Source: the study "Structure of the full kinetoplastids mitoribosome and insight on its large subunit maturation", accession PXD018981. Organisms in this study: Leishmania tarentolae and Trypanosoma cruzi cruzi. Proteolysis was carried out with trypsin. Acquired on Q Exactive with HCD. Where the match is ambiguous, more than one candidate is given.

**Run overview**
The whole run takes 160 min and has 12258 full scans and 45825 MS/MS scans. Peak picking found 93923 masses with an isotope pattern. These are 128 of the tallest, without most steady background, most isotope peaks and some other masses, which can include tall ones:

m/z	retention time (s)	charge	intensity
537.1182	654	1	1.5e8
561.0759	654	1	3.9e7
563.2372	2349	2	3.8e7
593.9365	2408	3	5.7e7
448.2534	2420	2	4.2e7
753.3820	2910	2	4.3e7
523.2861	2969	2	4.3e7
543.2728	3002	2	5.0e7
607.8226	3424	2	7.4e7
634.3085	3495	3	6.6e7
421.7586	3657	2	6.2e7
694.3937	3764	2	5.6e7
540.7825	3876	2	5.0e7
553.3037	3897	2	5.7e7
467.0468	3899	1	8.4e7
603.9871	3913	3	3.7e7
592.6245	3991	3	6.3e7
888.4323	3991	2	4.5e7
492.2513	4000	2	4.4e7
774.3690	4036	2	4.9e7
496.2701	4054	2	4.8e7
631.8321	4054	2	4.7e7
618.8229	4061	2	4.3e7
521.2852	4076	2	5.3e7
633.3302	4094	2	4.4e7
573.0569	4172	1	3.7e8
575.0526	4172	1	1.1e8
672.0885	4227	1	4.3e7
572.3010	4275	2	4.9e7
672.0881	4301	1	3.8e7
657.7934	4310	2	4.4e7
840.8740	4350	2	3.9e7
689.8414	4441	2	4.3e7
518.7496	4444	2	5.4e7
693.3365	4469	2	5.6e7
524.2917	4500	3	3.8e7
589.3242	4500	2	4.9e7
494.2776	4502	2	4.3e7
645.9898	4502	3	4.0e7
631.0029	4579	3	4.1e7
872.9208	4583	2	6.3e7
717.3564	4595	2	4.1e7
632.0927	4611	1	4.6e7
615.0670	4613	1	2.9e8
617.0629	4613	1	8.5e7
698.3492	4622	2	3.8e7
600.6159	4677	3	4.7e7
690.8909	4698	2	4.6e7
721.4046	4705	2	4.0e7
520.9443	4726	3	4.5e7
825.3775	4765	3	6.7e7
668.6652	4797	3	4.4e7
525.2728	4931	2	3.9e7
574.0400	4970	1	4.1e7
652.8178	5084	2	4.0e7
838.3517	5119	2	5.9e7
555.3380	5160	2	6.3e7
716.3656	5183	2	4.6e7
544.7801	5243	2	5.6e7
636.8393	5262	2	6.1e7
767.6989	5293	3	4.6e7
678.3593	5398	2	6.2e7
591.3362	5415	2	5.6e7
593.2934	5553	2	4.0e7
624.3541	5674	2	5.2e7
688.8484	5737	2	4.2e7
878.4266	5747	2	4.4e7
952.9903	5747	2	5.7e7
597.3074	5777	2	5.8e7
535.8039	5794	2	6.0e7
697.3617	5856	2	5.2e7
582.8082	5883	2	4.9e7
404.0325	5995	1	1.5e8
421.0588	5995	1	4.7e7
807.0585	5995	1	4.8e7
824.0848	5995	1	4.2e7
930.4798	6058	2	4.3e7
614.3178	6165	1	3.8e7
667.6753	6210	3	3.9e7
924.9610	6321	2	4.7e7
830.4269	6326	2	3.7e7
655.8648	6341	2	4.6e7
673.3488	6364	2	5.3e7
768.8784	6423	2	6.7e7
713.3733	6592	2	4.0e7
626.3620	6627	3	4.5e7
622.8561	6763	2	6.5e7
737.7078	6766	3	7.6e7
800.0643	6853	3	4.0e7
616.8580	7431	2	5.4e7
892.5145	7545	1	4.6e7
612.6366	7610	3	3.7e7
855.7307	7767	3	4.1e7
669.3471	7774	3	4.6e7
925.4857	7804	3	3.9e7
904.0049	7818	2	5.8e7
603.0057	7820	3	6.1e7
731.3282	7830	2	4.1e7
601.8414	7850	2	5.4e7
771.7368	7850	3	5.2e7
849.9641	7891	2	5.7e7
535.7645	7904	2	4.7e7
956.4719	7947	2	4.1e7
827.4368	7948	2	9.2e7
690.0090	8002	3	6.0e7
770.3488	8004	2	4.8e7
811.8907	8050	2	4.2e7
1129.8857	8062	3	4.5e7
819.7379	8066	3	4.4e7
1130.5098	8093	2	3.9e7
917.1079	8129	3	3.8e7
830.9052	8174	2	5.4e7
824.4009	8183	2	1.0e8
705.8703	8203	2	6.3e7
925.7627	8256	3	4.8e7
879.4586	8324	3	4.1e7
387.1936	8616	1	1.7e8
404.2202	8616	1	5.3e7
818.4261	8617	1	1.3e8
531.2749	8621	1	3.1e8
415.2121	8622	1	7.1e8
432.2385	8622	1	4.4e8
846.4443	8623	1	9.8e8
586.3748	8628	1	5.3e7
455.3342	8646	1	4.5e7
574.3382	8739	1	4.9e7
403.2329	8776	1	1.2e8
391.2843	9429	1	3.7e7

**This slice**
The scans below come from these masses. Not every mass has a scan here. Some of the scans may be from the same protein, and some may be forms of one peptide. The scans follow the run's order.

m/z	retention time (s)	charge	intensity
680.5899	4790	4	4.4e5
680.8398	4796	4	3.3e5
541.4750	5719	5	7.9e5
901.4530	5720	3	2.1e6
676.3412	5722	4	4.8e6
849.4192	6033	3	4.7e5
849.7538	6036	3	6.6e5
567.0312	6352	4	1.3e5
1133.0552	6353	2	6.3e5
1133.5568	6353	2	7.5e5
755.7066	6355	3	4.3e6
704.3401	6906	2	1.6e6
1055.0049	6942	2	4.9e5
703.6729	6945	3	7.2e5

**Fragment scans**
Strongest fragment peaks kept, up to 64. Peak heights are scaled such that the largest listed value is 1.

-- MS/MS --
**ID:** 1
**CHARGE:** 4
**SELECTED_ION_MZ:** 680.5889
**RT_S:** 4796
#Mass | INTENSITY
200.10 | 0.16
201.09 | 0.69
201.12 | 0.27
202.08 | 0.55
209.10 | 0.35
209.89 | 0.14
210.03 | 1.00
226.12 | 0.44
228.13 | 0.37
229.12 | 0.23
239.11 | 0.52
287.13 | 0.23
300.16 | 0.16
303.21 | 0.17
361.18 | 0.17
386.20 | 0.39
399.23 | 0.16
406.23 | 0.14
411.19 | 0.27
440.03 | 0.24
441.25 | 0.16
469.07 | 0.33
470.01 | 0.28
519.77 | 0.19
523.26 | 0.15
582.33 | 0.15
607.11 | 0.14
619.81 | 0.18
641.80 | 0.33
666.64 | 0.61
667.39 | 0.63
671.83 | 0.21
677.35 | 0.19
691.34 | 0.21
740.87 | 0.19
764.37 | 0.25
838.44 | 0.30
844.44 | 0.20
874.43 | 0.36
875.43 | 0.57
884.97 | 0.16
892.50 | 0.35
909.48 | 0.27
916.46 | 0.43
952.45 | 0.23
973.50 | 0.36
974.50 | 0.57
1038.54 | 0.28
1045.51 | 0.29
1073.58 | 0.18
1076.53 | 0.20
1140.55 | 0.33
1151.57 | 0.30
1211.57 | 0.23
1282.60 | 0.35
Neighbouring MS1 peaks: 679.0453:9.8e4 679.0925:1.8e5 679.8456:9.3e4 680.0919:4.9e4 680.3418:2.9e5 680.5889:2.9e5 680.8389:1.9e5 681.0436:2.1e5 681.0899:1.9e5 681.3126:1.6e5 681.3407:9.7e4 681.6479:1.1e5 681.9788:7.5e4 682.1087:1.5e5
Explained peaks: 239.11 -> b2 | 300.16 -> internal-VAE | 303.21 -> y2 | 361.18 -> b7-H2O^2 | 399.23 -> internal-AEVV | 519.77 -> b10^2 | 619.81 -> b12^2 | 641.80 -> y12^2 | 691.34 -> y13^2 | 740.87 -> y14^2 | 764.37 -> y6 | 838.44 -> b8 | 875.43 -> b18-NH3^2 | 909.48 -> b9 | 952.45 -> y8 | 1038.54 -> b10 | 1076.53 -> y10-CH4SO | 1140.55 -> y10 | 1211.57 -> y11 | 1282.60 -> y12
Sequences that fit:
  THAKAETVAEAEVVAASTSTM(ox)ENAKR as its M+1 isotope (90%)
Protein: tRNA/rRNA methyltransferase SpoU type domain-containing protein (LtaPh_2418100, A0A640KIY7)

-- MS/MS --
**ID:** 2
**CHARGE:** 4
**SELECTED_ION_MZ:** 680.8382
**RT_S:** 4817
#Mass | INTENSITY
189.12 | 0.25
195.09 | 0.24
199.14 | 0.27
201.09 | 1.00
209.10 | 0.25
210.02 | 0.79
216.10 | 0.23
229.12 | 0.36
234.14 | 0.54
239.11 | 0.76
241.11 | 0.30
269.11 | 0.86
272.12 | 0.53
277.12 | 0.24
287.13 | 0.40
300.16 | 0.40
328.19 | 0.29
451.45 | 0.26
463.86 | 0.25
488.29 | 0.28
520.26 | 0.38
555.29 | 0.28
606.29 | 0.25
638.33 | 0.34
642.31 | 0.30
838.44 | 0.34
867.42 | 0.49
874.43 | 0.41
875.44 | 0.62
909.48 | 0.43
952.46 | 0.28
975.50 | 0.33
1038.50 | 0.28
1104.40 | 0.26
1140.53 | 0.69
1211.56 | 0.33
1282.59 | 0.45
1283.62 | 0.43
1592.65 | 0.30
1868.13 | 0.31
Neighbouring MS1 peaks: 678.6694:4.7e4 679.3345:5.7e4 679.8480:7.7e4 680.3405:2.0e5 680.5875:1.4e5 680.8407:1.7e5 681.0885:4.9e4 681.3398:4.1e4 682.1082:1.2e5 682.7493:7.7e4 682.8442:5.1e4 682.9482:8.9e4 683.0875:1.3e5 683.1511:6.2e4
Explained peaks: 239.11 -> b2 | 272.12 -> internal-AEA | 300.16 -> internal-VAE | 328.19 -> internal-EVV | 488.29 -> y4 | 555.29 -> b11^2 | 606.29 -> y11^2 | 638.33 -> b6 | 838.44 -> b8 | 875.44 -> b18-NH3^2 | 909.48 -> b9 | 952.46 -> y8 | 1038.50 -> b10 | 1140.53 -> y10 | 1211.56 -> y11 | 1282.59 -> y12
Sequences that fit:
  THAKAETVAEAEVVAASTSTM(ox)ENAKR as its M+2 isotope (90%)
Protein: tRNA/rRNA methyltransferase SpoU type domain-containing protein (LtaPh_2418100, A0A640KIY7)

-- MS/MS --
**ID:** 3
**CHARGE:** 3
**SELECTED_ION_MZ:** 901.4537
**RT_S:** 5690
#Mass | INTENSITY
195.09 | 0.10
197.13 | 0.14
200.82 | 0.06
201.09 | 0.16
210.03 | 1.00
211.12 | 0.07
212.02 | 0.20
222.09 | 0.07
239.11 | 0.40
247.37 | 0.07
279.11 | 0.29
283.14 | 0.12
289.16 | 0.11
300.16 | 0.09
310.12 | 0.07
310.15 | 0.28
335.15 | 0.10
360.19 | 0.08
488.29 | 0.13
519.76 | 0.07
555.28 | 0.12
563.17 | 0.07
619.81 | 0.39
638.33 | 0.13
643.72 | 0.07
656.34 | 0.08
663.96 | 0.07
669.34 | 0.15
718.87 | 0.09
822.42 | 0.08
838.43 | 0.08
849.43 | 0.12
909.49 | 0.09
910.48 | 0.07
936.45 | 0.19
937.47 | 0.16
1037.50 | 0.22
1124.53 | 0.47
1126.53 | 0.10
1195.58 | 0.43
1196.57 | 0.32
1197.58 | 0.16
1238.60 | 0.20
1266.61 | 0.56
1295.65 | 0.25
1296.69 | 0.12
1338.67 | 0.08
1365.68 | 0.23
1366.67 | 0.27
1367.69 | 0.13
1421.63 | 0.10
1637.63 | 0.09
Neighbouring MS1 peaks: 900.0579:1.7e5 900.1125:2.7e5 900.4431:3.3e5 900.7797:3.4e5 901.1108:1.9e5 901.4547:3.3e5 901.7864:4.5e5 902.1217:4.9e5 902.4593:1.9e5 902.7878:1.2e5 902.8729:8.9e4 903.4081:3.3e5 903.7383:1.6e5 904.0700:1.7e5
Explained peaks: 201.09 -> internal-AE | 211.12 -> a2 | 239.11 -> b2 | 300.16 -> internal-VAE | 310.15 -> b3 | 488.29 -> y4 | 519.76 -> b10^2 | 555.28 -> b11^2 | 619.81 -> b12^2 | 638.33 -> b6 | 669.34 -> b13^2 | 718.87 -> b14^2 | 838.43 -> b8 | 849.43 -> y7 | 909.49 -> b9 | 936.45 -> y8 | 1037.50 -> y9 | 1124.53 -> y10 | 1195.58 -> y11 | 1238.60 -> b12 | 1266.61 -> y12 | 1365.68 -> y13 | 1366.67 -> y13 iso1
Sequences that fit:
  THAKAETVAEAEVVAASTSTMENAKR (99%)
Protein: tRNA/rRNA methyltransferase SpoU type domain-containing protein (LtaPh_2418100, A0A640KIY7)

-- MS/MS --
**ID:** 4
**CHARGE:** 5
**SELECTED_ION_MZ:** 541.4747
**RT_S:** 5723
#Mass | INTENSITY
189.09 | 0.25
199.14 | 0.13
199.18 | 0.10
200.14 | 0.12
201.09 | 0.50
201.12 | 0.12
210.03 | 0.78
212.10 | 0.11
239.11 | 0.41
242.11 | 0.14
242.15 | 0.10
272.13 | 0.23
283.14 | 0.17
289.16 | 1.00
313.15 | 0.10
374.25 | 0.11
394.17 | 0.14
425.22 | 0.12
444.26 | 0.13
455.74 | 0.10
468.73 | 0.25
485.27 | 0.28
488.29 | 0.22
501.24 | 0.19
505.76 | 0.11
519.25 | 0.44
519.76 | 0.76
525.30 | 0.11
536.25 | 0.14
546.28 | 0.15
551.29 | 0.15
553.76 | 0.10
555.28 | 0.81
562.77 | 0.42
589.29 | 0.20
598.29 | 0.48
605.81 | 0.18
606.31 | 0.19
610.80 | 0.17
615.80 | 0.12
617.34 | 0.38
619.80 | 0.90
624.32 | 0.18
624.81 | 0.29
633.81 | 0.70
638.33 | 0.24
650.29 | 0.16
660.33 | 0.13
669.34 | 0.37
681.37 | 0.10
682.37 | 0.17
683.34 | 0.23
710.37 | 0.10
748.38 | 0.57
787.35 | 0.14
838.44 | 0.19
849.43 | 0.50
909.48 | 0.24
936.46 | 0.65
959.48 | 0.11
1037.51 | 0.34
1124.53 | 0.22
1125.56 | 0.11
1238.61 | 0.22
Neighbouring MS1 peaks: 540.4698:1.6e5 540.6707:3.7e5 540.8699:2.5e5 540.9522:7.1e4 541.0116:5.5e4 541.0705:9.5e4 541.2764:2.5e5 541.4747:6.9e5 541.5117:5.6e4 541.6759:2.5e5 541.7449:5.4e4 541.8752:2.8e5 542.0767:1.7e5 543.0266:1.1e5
Explained peaks: 189.09 -> internal-ST | 199.14 -> internal-VV | 200.14 -> internal-AK | 201.09 -> internal-AE | 201.12 -> internal-TV | 239.11 -> b2 | 242.15 -> internal-VAA | 272.13 -> internal-AEA | 374.25 -> y3 | 425.22 -> y7^2 | 468.73 -> y8^2 | 488.29 -> y4 | 519.25 -> y9^2 | 519.76 -> b10^2 | 546.28 -> b11-H2O^2 | 553.76 -> y10-H2O^2 | 555.28 -> b11^2 | 562.77 -> y10^2 | 589.29 -> y11-H2O^2 | 598.29 -> y11^2 | 610.80 -> b12-H2O^2 | 617.34 -> y5 | 619.80 -> b12^2 | 624.81 -> y12-H2O^2 | 633.81 -> y12^2 | 638.33 -> b6 | 660.33 -> b13-H2O^2 | 669.34 -> b13^2 | 683.34 -> y13^2 | 748.38 -> y6 | 838.44 -> b8 | 849.43 -> y7 | 909.48 -> b9 | 936.46 -> y8 | 1037.51 -> y9 | 1124.53 -> y10 | 1238.61 -> b12
Sequences that fit:
  THAKAETVAEAEVVAASTSTMENAKR as its M+1 isotope (99%)
Protein: tRNA/rRNA methyltransferase SpoU type domain-containing protein (LtaPh_2418100, A0A640KIY7)

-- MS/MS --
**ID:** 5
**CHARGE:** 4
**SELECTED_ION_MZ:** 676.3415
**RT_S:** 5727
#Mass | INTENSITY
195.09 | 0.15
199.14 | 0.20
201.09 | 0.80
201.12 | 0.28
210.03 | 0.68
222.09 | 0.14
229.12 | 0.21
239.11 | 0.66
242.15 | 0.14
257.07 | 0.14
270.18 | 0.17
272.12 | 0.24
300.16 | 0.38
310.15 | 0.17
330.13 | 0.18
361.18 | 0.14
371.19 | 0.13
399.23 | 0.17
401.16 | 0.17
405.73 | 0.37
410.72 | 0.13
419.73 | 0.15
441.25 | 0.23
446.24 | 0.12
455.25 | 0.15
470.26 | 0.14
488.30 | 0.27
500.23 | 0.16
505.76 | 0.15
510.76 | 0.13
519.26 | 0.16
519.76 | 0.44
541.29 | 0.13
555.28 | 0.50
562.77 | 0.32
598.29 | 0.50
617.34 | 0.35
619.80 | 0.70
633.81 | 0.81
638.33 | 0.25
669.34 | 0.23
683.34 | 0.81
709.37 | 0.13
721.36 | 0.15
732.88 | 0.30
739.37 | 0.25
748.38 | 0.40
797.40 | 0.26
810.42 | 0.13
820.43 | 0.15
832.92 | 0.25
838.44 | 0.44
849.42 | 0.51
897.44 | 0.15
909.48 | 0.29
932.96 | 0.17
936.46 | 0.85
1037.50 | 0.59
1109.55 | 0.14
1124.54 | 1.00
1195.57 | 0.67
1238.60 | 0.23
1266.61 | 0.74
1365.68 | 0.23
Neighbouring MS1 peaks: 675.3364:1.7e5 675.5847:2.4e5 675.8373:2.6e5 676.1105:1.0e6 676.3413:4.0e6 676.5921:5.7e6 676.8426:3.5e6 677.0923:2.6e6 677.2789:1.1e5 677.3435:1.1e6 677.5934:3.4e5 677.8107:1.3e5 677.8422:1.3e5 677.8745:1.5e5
Same neutral mass as scan 3, at another charge. The peaks in common include that scan's y4, y7, y8, y9, y10, y11, y12 and y13.
Explained peaks: 199.14 -> internal-VV | 201.09 -> internal-AE | 201.12 -> internal-TV | 229.12 -> internal-EV | 239.11 -> b2 | 242.15 -> internal-VAA | 270.18 -> internal-VVA | 272.12 -> internal-AEA | 300.16 -> internal-VAE | 310.15 -> b3 | 330.13 -> internal-EAE | 361.18 -> b7-H2O^2 | 371.19 -> internal-VAEA | 399.23 -> internal-AEVV | 410.72 -> b8-H2O^2 | 419.73 -> b8^2 | 446.24 -> b9-H2O^2 | 455.25 -> b9^2 | 488.30 -> y4 | 510.76 -> b10-H2O^2 | 519.26 -> y9^2 | 519.76 -> b10^2 | 555.28 -> b11^2 | 562.77 -> y10^2 | 598.29 -> y11^2 | 617.34 -> y5 | 619.80 -> b12^2 | 633.81 -> y12^2 | 638.33 -> b6 | 669.34 -> b13^2 | 683.34 -> y13^2 | 721.36 -> b7-H2O | 732.88 -> y14^2 | 739.37 -> b7 | 748.38 -> y6 | 797.40 -> y15^2 | 820.43 -> b8-H2O | 832.92 -> y16^2 | 838.44 -> b8 | 849.42 -> y7 | 897.44 -> y17^2 | 909.48 -> b9 | 932.96 -> y18^2 | 936.46 -> y8 | 1037.50 -> y9 | 1109.55 -> b11 | 1124.54 -> y10 | 1195.57 -> y11 | 1238.60 -> b12 | 1266.61 -> y12 | 1365.68 -> y13
Sequences that fit:
  THAKAETVAEAEVVAASTSTMENAKR (99%)
Protein: tRNA/rRNA methyltransferase SpoU type domain-containing protein (LtaPh_2418100, A0A640KIY7)

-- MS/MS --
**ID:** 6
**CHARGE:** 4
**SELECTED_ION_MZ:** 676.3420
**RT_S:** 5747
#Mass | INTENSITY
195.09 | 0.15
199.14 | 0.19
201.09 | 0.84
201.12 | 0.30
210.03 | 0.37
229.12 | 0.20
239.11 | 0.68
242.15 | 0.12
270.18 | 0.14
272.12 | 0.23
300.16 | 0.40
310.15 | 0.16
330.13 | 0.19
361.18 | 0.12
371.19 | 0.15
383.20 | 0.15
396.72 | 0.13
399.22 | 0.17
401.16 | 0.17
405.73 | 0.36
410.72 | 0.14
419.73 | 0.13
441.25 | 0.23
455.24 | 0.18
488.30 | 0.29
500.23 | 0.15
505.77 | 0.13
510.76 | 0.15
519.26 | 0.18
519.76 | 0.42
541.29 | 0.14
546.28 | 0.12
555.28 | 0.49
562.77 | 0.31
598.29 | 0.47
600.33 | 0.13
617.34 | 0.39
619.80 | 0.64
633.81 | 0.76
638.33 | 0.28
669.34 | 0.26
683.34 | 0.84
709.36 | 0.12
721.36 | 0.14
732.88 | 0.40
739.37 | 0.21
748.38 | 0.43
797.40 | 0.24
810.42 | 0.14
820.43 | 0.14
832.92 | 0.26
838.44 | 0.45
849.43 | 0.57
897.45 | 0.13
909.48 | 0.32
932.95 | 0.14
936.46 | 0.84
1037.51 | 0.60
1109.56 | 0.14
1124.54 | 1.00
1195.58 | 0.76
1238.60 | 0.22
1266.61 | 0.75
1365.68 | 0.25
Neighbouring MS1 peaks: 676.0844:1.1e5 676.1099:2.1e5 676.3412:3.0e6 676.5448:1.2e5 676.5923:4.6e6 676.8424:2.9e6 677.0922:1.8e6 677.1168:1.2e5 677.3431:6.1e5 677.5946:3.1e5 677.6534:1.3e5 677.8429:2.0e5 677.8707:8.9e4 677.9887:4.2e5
The same neutral mass as scan 3, at another charge. Shared peaks include that scan's y4, y7, y8, y9, y10, y11, y12 and y13.
Explained peaks: 199.14 -> internal-VV | 201.09 -> internal-AE | 201.12 -> internal-TV | 229.12 -> internal-EV | 239.11 -> b2 | 242.15 -> internal-VAA | 270.18 -> internal-VVA | 272.12 -> internal-AEA | 300.16 -> internal-VAE | 330.13 -> internal-EAE | 361.18 -> b7-H2O^2 | 371.19 -> internal-VAEA | 399.22 -> internal-AEVV | 410.72 -> b8-H2O^2 | 419.73 -> b8^2 | 455.24 -> b9^2 | 488.30 -> y4 | 510.76 -> b10-H2O^2 | 519.26 -> y9^2 | 519.76 -> b10^2 | 546.28 -> b11-H2O^2 | 555.28 -> b11^2 | 562.77 -> y10^2 | 598.29 -> y11^2 | 617.34 -> y5 | 619.80 -> b12^2 | 633.81 -> y12^2 | 638.33 -> b6 | 669.34 -> b13^2 | 683.34 -> y13^2 | 721.36 -> b7-H2O | 732.88 -> y14^2 | 739.37 -> b7 | 748.38 -> y6 | 797.40 -> y15^2 | 820.43 -> b8-H2O | 832.92 -> y16^2 | 838.44 -> b8 | 849.43 -> y7 | 897.45 -> y17^2 | 909.48 -> b9 | 932.95 -> y18^2 | 936.46 -> y8 | 1037.51 -> y9 | 1109.56 -> b11 | 1124.54 -> y10 | 1195.58 -> y11 | 1238.60 -> b12 | 1266.61 -> y12 | 1365.68 -> y13
Sequences that fit:
  THAKAETVAEAEVVAASTSTMENAKR (99%)
Protein: tRNA/rRNA methyltransferase SpoU type domain-containing protein (LtaPh_2418100, A0A640KIY7)

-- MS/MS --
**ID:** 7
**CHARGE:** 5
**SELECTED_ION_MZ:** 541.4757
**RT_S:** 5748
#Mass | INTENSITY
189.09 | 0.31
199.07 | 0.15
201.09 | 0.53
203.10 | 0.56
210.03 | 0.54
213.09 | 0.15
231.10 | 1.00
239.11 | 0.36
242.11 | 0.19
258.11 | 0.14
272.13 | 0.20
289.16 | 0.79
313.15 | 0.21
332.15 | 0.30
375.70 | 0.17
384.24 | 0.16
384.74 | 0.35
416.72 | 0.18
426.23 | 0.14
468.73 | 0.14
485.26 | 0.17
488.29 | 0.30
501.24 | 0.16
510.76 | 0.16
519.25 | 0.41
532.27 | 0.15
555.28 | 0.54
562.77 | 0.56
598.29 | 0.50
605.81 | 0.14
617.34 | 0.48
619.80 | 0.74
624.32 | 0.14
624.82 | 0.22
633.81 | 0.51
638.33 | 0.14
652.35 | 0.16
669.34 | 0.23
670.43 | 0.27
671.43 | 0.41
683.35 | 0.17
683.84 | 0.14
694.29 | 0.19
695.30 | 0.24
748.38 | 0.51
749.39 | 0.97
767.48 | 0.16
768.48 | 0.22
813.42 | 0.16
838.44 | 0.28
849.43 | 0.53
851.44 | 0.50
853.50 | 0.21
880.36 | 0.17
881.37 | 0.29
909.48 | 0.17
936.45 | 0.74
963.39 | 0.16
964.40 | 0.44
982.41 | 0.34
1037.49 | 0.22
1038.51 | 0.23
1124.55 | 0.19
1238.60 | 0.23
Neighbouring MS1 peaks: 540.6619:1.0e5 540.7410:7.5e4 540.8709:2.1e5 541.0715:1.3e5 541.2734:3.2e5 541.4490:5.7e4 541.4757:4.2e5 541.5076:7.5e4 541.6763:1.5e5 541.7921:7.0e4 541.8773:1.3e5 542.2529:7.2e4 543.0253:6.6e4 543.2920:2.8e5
Explained peaks: 189.09 -> internal-ST | 201.09 -> internal-AE | 203.10 -> internal-ET-CO | 213.09 -> internal-ET-H2O | 231.10 -> internal-ET | 239.11 -> b2 | 272.13 -> internal-AEA | 468.73 -> y8^2 | 488.29 -> y4 | 510.76 -> b10-H2O^2 | 519.25 -> y9^2 | 555.28 -> b11^2 | 562.77 -> y10^2 | 598.29 -> y11^2 | 617.34 -> y5 | 619.80 -> b12^2 | 633.81 -> y12^2 | 638.33 -> b6 | 669.34 -> b13^2 | 683.35 -> y13^2 | 748.38 -> y6 | 838.44 -> b8 | 849.43 -> y7 | 909.48 -> b9 | 936.45 -> y8 | 1037.49 -> y9 | 1038.51 -> b10 | 1124.55 -> y10 | 1238.60 -> b12
Sequences that fit:
  THAKAETVAEAEVVAASTSTMENAKR as its M+1 isotope (99%)
Protein: tRNA/rRNA methyltransferase SpoU type domain-containing protein (LtaPh_2418100, A0A640KIY7)

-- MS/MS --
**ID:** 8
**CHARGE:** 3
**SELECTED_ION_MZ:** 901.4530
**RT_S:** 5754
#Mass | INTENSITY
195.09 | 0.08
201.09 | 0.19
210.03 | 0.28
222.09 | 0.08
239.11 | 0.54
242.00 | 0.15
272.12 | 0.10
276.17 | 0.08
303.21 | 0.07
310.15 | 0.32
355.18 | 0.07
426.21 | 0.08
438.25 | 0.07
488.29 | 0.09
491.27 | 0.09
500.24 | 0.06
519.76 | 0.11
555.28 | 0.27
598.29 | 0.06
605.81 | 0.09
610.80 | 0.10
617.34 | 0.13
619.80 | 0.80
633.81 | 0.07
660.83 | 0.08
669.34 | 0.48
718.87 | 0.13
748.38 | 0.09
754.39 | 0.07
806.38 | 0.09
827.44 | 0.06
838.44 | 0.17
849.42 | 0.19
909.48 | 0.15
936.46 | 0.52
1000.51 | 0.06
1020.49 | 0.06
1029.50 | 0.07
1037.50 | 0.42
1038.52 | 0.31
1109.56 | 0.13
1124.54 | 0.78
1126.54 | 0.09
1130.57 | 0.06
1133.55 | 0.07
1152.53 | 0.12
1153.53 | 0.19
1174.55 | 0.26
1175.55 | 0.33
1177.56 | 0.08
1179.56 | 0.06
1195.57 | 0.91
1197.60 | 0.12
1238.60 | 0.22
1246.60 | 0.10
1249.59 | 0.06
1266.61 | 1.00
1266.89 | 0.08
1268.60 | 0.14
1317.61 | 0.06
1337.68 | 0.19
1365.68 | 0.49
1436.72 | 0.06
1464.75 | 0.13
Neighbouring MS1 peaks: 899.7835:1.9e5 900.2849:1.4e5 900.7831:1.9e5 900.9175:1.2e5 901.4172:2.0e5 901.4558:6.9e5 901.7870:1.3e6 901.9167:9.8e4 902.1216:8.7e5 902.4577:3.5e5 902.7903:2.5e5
Same neutral mass as scan 5, at another charge and at about the same time. The peaks in common include that scan's y8, y9, y10, y11, y11^2, y12, y12^2 and y13.
Explained peaks: 201.09 -> internal-AE | 239.11 -> b2 | 272.12 -> internal-AEA | 303.21 -> y2 | 310.15 -> b3 | 438.25 -> b4 | 488.29 -> y4 | 491.27 -> b5-H2O | 519.76 -> b10^2 | 555.28 -> b11^2 | 598.29 -> y11^2 | 610.80 -> b12-H2O^2 | 617.34 -> y5 | 619.80 -> b12^2 | 633.81 -> y12^2 | 660.83 -> b13-NH3^2 | 669.34 -> b13^2 | 718.87 -> b14^2 | 748.38 -> y6 | 754.39 -> b15^2 | 838.44 -> b8 | 849.42 -> y7 | 909.48 -> b9 | 936.46 -> y8 | 1037.50 -> y9 | 1038.52 -> b10 | 1109.56 -> b11 | 1124.54 -> y10 | 1177.56 -> y11-H2O | 1195.57 -> y11 | 1238.60 -> b12 | 1249.59 -> y12-NH3 | 1266.61 -> y12 | 1337.68 -> b13 | 1365.68 -> y13 | 1464.75 -> y14
Sequences that fit:
  THAKAETVAEAEVVAASTSTMENAKR (99%)
Protein: tRNA/rRNA methyltransferase SpoU type domain-containing protein (LtaPh_2418100, A0A640KIY7)

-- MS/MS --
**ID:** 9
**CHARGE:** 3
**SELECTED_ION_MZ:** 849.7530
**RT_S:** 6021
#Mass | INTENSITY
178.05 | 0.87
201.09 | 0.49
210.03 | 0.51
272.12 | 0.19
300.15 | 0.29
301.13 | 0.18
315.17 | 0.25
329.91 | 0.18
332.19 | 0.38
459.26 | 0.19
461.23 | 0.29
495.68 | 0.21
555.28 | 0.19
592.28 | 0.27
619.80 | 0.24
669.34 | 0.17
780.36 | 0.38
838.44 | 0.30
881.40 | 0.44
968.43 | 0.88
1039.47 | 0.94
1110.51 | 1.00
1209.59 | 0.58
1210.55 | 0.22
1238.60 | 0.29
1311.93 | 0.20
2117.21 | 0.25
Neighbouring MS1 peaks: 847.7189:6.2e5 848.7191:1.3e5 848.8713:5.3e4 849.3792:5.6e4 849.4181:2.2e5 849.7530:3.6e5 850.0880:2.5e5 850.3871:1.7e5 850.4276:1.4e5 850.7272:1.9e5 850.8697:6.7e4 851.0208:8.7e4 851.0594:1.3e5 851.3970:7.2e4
Explained peaks: 201.09 -> internal-AE | 272.12 -> internal-AEA | 300.15 -> internal-VAE | 315.17 -> y3-NH3 | 332.19 -> y3 | 461.23 -> y4 | 555.28 -> b11^2 | 592.28 -> y5 | 619.80 -> b12^2 | 669.34 -> b13^2 | 780.36 -> y7 | 838.44 -> b8 | 881.40 -> y8 | 968.43 -> y9 | 1039.47 -> y10 | 1110.51 -> y11 | 1209.59 -> y12 | 1238.60 -> b12
Sequences that fit:
  THAKAETVAEAEVVAASTSTMENAK as its M+1 isotope (99%)
Protein: tRNA/rRNA methyltransferase SpoU type domain-containing protein (LtaPh_2418100, A0A640KIY7)

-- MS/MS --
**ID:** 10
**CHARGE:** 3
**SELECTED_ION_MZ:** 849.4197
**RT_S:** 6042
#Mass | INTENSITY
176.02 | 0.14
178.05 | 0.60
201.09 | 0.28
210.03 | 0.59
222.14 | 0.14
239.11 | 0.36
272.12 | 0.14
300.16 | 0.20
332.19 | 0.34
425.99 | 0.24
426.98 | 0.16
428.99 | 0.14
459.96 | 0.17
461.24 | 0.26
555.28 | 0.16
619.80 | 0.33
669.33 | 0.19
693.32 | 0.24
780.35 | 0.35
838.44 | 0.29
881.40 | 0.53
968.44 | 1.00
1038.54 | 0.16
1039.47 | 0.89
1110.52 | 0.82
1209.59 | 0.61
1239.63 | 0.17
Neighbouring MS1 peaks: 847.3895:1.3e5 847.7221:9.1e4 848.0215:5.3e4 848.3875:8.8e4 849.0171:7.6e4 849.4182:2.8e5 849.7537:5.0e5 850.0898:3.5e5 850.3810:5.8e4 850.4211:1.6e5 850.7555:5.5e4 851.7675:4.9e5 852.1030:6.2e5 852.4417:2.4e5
Compared with scan 5, the neutral mass is about 156.10 Da lighter. The peaks in common include scan 5's b2, b8, b11^2, b12^2 and b13^2. Moved by the same mass: that scan's y4 to 332.19 (y3 here), y5 to 461.24 (y4 here), y7 to 693.32 (y6 here), y8 to 780.35 (y7 here), y9 to 881.40 (y8 here).
Explained peaks: 201.09 -> internal-AE | 239.11 -> b2 | 272.12 -> internal-AEA | 300.16 -> internal-VAE | 332.19 -> y3 | 461.24 -> y4 | 555.28 -> b11^2 | 619.80 -> b12^2 | 669.33 -> b13^2 | 693.32 -> y6 | 780.35 -> y7 | 838.44 -> b8 | 881.40 -> y8 | 968.44 -> y9 | 1038.54 -> b10 | 1039.47 -> y10 | 1110.52 -> y11 | 1209.59 -> y12
Sequences that fit:
  THAKAETVAEAEVVAASTSTMENAK (99%)
Protein: tRNA/rRNA methyltransferase SpoU type domain-containing protein (LtaPh_2418100, A0A640KIY7)

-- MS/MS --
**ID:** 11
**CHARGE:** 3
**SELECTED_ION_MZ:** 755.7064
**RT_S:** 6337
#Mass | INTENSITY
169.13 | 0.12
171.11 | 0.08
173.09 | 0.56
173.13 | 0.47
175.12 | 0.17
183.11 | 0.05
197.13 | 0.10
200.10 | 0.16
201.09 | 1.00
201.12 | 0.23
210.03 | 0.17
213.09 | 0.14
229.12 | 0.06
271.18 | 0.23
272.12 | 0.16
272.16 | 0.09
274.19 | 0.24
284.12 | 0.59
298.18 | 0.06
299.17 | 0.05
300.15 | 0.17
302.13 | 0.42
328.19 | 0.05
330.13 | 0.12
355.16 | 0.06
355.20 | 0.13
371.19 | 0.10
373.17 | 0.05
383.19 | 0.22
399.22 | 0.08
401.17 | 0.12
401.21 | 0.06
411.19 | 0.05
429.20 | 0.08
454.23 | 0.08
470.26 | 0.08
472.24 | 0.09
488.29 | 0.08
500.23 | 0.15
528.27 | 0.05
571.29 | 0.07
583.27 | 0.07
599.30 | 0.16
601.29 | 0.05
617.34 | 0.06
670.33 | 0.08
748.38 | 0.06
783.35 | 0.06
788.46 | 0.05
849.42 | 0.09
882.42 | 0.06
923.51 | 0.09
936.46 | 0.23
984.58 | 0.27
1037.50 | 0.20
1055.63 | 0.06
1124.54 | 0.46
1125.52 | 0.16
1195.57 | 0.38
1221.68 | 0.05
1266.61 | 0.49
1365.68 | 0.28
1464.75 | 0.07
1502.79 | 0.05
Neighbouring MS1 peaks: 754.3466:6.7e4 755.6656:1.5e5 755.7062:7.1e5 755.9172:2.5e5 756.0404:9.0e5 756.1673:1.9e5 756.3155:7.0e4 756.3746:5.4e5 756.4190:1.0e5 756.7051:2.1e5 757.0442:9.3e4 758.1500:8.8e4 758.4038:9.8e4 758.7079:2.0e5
Relative to scan 5, the neutral mass is about 437.24 Da lighter. Recurring here: scan 5's y6, y7, y8, y9, y10, y11, y12 and y13. Shifted by that mass: scan 5's b6 to 201.09 (b2 here), b7 to 302.13 (b3 here), b9 to 472.24 (b5 here).
Explained peaks: 171.11 -> internal-VA | 173.09 -> a2 | 173.13 -> internal-TV-CO | 175.12 -> y1 | 183.11 -> internal-TV-H2O | 201.09 -> b2 | 201.12 -> internal-TV | 229.12 -> internal-EV | 272.12 -> internal-AEA | 272.16 -> internal-TVA | 284.12 -> b3-H2O | 300.15 -> internal-VAE | 302.13 -> b3 | 328.19 -> internal-EVV | 330.13 -> internal-EAE | 371.19 -> internal-VAEA | 383.19 -> b4-H2O | 399.22 -> internal-AEVV | 401.17 -> internal-AEAE | 429.20 -> internal-EAEV | 454.23 -> b5-H2O | 472.24 -> b5 | 488.29 -> y4 | 583.27 -> b6-H2O | 601.29 -> b6 | 617.34 -> y5 | 748.38 -> y6 | 783.35 -> b8-H2O | 849.42 -> y7 | 882.42 -> b9-H2O | 936.46 -> y8 | 1037.50 -> y9 | 1124.54 -> y10 | 1195.57 -> y11 | 1266.61 -> y12 | 1365.68 -> y13 | 1464.75 -> y14
Sequences that fit:
  AETVAEAEVVAASTSTMENAKR (99%)
Protein: tRNA/rRNA methyltransferase SpoU type domain-containing protein (LtaPh_2418100, A0A640KIY7)

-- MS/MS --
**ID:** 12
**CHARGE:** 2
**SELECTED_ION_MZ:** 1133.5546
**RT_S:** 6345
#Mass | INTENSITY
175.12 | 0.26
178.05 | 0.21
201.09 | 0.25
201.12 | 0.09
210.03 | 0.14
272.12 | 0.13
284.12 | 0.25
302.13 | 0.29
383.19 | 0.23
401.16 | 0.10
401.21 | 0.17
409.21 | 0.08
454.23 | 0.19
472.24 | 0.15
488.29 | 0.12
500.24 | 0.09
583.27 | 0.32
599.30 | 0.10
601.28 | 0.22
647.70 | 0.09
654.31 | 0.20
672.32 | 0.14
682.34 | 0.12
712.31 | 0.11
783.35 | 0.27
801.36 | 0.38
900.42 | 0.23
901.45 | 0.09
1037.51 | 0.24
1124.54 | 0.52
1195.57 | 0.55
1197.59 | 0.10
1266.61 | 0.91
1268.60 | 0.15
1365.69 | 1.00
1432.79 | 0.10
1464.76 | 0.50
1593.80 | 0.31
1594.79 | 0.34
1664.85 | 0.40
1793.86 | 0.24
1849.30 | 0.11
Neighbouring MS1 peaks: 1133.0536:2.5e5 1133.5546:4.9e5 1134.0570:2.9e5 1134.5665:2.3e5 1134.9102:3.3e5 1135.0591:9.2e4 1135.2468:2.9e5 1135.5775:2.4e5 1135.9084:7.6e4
Explained peaks: 175.12 -> y1 | 201.09 -> b2 | 201.12 -> internal-TV | 272.12 -> internal-AEA | 284.12 -> b3-H2O | 302.13 -> b3 | 383.19 -> b4-H2O | 401.21 -> b4 | 454.23 -> b5-H2O | 472.24 -> b5 | 488.29 -> y4 | 583.27 -> b6-H2O | 601.28 -> b6 | 654.31 -> b7-H2O | 672.32 -> b7 | 783.35 -> b8-H2O | 801.36 -> b8 | 900.42 -> b9 | 1037.51 -> y9 | 1124.54 -> y10 | 1195.57 -> y11 | 1266.61 -> y12 | 1365.69 -> y13 | 1464.76 -> y14 | 1593.80 -> y15 | 1594.79 -> y15 iso1 | 1664.85 -> y16 | 1793.86 -> y17
Sequences that fit:
  AETVAEAEVVAASTSTMENAKR as its M+1 isotope (99%)
Protein: tRNA/rRNA methyltransferase SpoU type domain-containing protein (LtaPh_2418100, A0A640KIY7)

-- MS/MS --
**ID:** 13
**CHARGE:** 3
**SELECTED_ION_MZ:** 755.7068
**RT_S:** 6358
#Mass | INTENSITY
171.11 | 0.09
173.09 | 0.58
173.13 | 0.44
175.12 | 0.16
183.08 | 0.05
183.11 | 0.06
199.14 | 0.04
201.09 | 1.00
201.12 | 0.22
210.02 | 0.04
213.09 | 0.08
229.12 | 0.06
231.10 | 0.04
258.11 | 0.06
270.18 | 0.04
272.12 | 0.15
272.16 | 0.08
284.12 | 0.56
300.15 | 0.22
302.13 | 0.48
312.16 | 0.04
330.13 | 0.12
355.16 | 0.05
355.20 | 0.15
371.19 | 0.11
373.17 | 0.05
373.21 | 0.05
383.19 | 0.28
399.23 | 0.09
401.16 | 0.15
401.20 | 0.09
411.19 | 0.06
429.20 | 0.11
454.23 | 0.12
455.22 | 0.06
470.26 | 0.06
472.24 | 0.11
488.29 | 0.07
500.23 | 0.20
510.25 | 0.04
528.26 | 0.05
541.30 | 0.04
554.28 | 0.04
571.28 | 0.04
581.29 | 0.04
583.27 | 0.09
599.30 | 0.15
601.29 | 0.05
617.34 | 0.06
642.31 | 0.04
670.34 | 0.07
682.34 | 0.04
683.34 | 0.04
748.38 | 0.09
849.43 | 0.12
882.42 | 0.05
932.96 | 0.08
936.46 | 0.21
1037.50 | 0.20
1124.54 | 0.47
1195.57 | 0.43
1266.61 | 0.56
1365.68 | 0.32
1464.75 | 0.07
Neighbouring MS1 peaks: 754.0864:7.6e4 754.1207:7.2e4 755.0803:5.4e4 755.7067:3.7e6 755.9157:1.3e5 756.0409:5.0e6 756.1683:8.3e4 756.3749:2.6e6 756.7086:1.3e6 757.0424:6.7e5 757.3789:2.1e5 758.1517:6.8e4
The same precursor as scan 11 and at about the same time. The peaks in common include that scan's y7, y8, y9, y10, y11, y12, y13 and y14.
Explained peaks: 171.11 -> internal-VA | 173.09 -> a2 | 173.13 -> internal-TV-CO | 175.12 -> y1 | 183.08 -> b2-H2O | 183.11 -> internal-TV-H2O | 199.14 -> internal-VV | 201.09 -> b2 | 201.12 -> internal-TV | 213.09 -> internal-ET-H2O | 229.12 -> internal-EV | 231.10 -> internal-ET | 270.18 -> internal-VVA | 272.12 -> internal-AEA | 272.16 -> internal-TVA | 284.12 -> b3-H2O | 300.15 -> internal-VAE | 302.13 -> b3 | 330.13 -> internal-EAE | 371.19 -> internal-VAEA | 373.21 -> a4 | 383.19 -> b4-H2O | 399.23 -> internal-AEVV | 401.20 -> b4 | 429.20 -> internal-EAEV | 454.23 -> b5-H2O | 472.24 -> b5 | 488.29 -> y4 | 510.25 -> y9-H2O^2 | 583.27 -> b6-H2O | 601.29 -> b6 | 617.34 -> y5 | 683.34 -> y13^2 | 748.38 -> y6 | 849.43 -> y7 | 882.42 -> b9-H2O | 932.96 -> y18^2 | 936.46 -> y8 | 1037.50 -> y9 | 1124.54 -> y10 | 1195.57 -> y11 | 1266.61 -> y12 | 1365.68 -> y13 | 1464.75 -> y14
Sequences that fit:
  AETVAEAEVVAASTSTMENAKR (99%)
Protein: tRNA/rRNA methyltransferase SpoU type domain-containing protein (LtaPh_2418100, A0A640KIY7)

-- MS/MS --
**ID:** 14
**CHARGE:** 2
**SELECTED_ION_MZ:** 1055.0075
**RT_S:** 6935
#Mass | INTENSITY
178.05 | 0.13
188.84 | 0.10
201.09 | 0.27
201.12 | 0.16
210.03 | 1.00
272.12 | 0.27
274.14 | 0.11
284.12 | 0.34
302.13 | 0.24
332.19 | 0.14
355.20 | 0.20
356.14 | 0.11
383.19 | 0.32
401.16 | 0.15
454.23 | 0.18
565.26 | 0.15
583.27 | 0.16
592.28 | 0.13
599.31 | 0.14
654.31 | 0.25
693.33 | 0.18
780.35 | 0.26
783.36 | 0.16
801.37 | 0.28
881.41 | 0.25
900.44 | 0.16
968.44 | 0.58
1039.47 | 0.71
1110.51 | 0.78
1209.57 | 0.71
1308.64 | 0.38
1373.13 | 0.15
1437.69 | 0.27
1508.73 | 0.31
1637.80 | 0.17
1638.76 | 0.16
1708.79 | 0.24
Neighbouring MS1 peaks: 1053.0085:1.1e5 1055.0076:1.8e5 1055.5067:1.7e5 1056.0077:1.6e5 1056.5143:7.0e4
Against scan 11, the neutral mass is about 156.10 Da lighter. The peaks in common include scan 11's b2 and b3. Moved by the same mass: that scan's y4 to 332.19 (y3 here), y6 to 592.28 (y5 here), y7 to 693.33 (y6 here), y8 to 780.35 (y7 here), y9 to 881.41 (y8 here).
Explained peaks: 201.09 -> b2 | 201.12 -> y2-NH3 | 272.12 -> internal-AEA | 274.14 -> a3 | 284.12 -> b3-H2O | 302.13 -> b3 | 332.19 -> y3 | 383.19 -> b4-H2O | 454.23 -> b5-H2O | 583.27 -> b6-H2O | 592.28 -> y5 | 654.31 -> b7-H2O | 693.33 -> y6 | 780.35 -> y7 | 783.36 -> b8-H2O | 801.37 -> b8 | 881.41 -> y8 | 900.44 -> b9 | 968.44 -> y9 | 1039.47 -> y10 | 1110.51 -> y11 | 1209.57 -> y12 | 1308.64 -> y13 | 1437.69 -> y14 | 1508.73 -> y15 | 1637.80 -> y16 | 1708.79 -> y17
Sequences that fit:
  AETVAEAEVVAASTSTMENAK (98%)
Protein: tRNA/rRNA methyltransferase SpoU type domain-containing protein (LtaPh_2418100, A0A640KIY7)

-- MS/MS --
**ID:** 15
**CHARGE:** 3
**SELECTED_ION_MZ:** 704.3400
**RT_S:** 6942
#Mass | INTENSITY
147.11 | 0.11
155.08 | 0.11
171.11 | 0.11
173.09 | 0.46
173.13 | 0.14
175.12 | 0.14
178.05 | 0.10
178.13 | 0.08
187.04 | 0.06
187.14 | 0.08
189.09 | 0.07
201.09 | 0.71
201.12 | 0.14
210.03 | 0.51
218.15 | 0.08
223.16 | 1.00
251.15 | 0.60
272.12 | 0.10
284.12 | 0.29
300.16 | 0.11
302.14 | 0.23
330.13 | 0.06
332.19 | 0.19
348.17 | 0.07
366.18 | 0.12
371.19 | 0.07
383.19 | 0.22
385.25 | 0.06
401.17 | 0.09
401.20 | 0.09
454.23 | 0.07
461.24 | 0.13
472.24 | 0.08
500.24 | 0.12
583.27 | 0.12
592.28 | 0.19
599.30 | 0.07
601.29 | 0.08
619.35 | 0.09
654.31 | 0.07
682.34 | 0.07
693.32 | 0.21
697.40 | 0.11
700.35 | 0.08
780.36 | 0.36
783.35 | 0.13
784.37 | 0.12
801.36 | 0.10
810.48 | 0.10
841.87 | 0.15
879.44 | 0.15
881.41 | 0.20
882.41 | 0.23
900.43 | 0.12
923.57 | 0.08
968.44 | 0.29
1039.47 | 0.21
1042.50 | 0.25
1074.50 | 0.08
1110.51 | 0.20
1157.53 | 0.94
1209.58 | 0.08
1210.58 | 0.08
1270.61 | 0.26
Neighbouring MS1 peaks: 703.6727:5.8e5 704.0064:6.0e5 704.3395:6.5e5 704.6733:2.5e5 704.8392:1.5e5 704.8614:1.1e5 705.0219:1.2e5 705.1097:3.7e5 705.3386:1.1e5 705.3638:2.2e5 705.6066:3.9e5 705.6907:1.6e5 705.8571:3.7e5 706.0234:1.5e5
Explained peaks: 147.11 -> y1 | 171.11 -> internal-VA | 173.09 -> a2 | 189.09 -> internal-ST | 201.09 -> b2 | 201.12 -> y2-NH3 | 218.15 -> y2 | 272.12 -> internal-AEA | 284.12 -> b3-H2O | 300.16 -> internal-VAE | 302.14 -> b3 | 330.13 -> internal-EAE | 332.19 -> y3 | 371.19 -> internal-VAEA | 383.19 -> b4-H2O | 401.17 -> internal-AEAE | 401.20 -> b4 | 454.23 -> b5-H2O | 461.24 -> y4 | 472.24 -> b5 | 583.27 -> b6-H2O | 592.28 -> y5 | 601.29 -> b6 | 654.31 -> b7-H2O | 693.32 -> y6 | 780.36 -> y7 | 783.35 -> b8-H2O | 801.36 -> b8 | 881.41 -> y8 | 882.41 -> b9-H2O | 900.43 -> b9 | 968.44 -> y9 | 1039.47 -> y10 | 1110.51 -> y11 | 1209.58 -> y12 | 1210.58 -> b13-H2O
Sequences that fit:
  AETVAEAEVVAASTSTMENAK as its M+2 isotope (99%)
Protein: tRNA/rRNA methyltransferase SpoU type domain-containing protein (LtaPh_2418100, A0A640KIY7)

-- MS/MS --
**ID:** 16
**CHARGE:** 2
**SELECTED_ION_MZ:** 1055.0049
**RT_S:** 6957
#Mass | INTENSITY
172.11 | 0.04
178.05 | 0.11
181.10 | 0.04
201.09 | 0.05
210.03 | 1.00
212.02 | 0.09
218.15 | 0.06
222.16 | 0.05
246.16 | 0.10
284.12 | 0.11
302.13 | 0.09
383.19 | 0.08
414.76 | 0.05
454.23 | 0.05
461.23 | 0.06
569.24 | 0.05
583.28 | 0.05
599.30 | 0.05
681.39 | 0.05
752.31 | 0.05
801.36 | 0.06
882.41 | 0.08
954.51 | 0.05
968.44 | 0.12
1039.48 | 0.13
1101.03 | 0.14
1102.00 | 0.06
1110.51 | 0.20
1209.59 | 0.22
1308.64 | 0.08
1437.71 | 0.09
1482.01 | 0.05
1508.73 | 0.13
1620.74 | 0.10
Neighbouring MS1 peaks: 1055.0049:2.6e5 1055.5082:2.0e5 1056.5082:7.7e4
Same precursor as scan 14 and at about the same time. Shared peaks include that scan's b8, y9, y10, y11, y12, y13, y14 and y15.
Explained peaks: 201.09 -> b2 | 218.15 -> y2 | 284.12 -> b3-H2O | 302.13 -> b3 | 383.19 -> b4-H2O | 454.23 -> b5-H2O | 461.23 -> y4 | 583.28 -> b6-H2O | 801.36 -> b8 | 882.41 -> b9-H2O | 968.44 -> y9 | 1039.48 -> y10 | 1110.51 -> y11 | 1209.59 -> y12 | 1308.64 -> y13 | 1437.71 -> y14 | 1508.73 -> y15 | 1620.74 -> y16-NH3
Sequences that fit:
  AETVAEAEVVAASTSTMENAK (99%)
Protein: tRNA/rRNA methyltransferase SpoU type domain-containing protein (LtaPh_2418100, A0A640KIY7)

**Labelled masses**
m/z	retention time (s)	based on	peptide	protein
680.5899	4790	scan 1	THAKAETVAEAEVVAASTSTM(ox)ENAKR as its M+1 isotope	tRNA/rRNA methyltransferase SpoU type domain-containing protein (A0A640KIY7)
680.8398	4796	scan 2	THAKAETVAEAEVVAASTSTM(ox)ENAKR as its M+2 isotope	tRNA/rRNA methyltransferase SpoU type domain-containing protein (A0A640KIY7)
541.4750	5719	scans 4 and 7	THAKAETVAEAEVVAASTSTMENAKR as its M+1 isotope	tRNA/rRNA methyltransferase SpoU type domain-containing protein (A0A640KIY7)
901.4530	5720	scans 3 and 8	THAKAETVAEAEVVAASTSTMENAKR	tRNA/rRNA methyltransferase SpoU type domain-containing protein (A0A640KIY7)
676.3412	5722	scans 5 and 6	THAKAETVAEAEVVAASTSTMENAKR	tRNA/rRNA methyltransferase SpoU type domain-containing protein (A0A640KIY7)
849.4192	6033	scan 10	THAKAETVAEAEVVAASTSTMENAK	tRNA/rRNA methyltransferase SpoU type domain-containing protein (A0A640KIY7)
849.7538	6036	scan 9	THAKAETVAEAEVVAASTSTMENAK as its M+1 isotope	tRNA/rRNA methyltransferase SpoU type domain-containing protein (A0A640KIY7)
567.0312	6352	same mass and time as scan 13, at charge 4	AETVAEAEVVAASTSTMENAKR	tRNA/rRNA methyltransferase SpoU type domain-containing protein (A0A640KIY7)
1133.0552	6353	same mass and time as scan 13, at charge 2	AETVAEAEVVAASTSTMENAKR	tRNA/rRNA methyltransferase SpoU type domain-containing protein (A0A640KIY7)
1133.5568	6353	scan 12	AETVAEAEVVAASTSTMENAKR as its M+1 isotope	tRNA/rRNA methyltransferase SpoU type domain-containing protein (A0A640KIY7)
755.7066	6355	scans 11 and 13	AETVAEAEVVAASTSTMENAKR	tRNA/rRNA methyltransferase SpoU type domain-containing protein (A0A640KIY7)
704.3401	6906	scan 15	AETVAEAEVVAASTSTMENAK as its M+2 isotope	tRNA/rRNA methyltransferase SpoU type domain-containing protein (A0A640KIY7)
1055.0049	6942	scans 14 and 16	AETVAEAEVVAASTSTMENAK	tRNA/rRNA methyltransferase SpoU type domain-containing protein (A0A640KIY7)
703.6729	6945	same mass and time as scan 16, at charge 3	AETVAEAEVVAASTSTMENAK	tRNA/rRNA methyltransferase SpoU type domain-containing protein (A0A640KIY7)

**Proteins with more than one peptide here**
- Scans 1, 2, 3, 4, 5, 6, 7, 8, 9, 10, 11, 12, 13, 14, 15 and 16: 4 peptides of tRNA/rRNA methyltransferase SpoU type domain-containing protein (LtaPh_2418100, A0A640KIY7). These scans cover residues 44-69 of its 514 residues.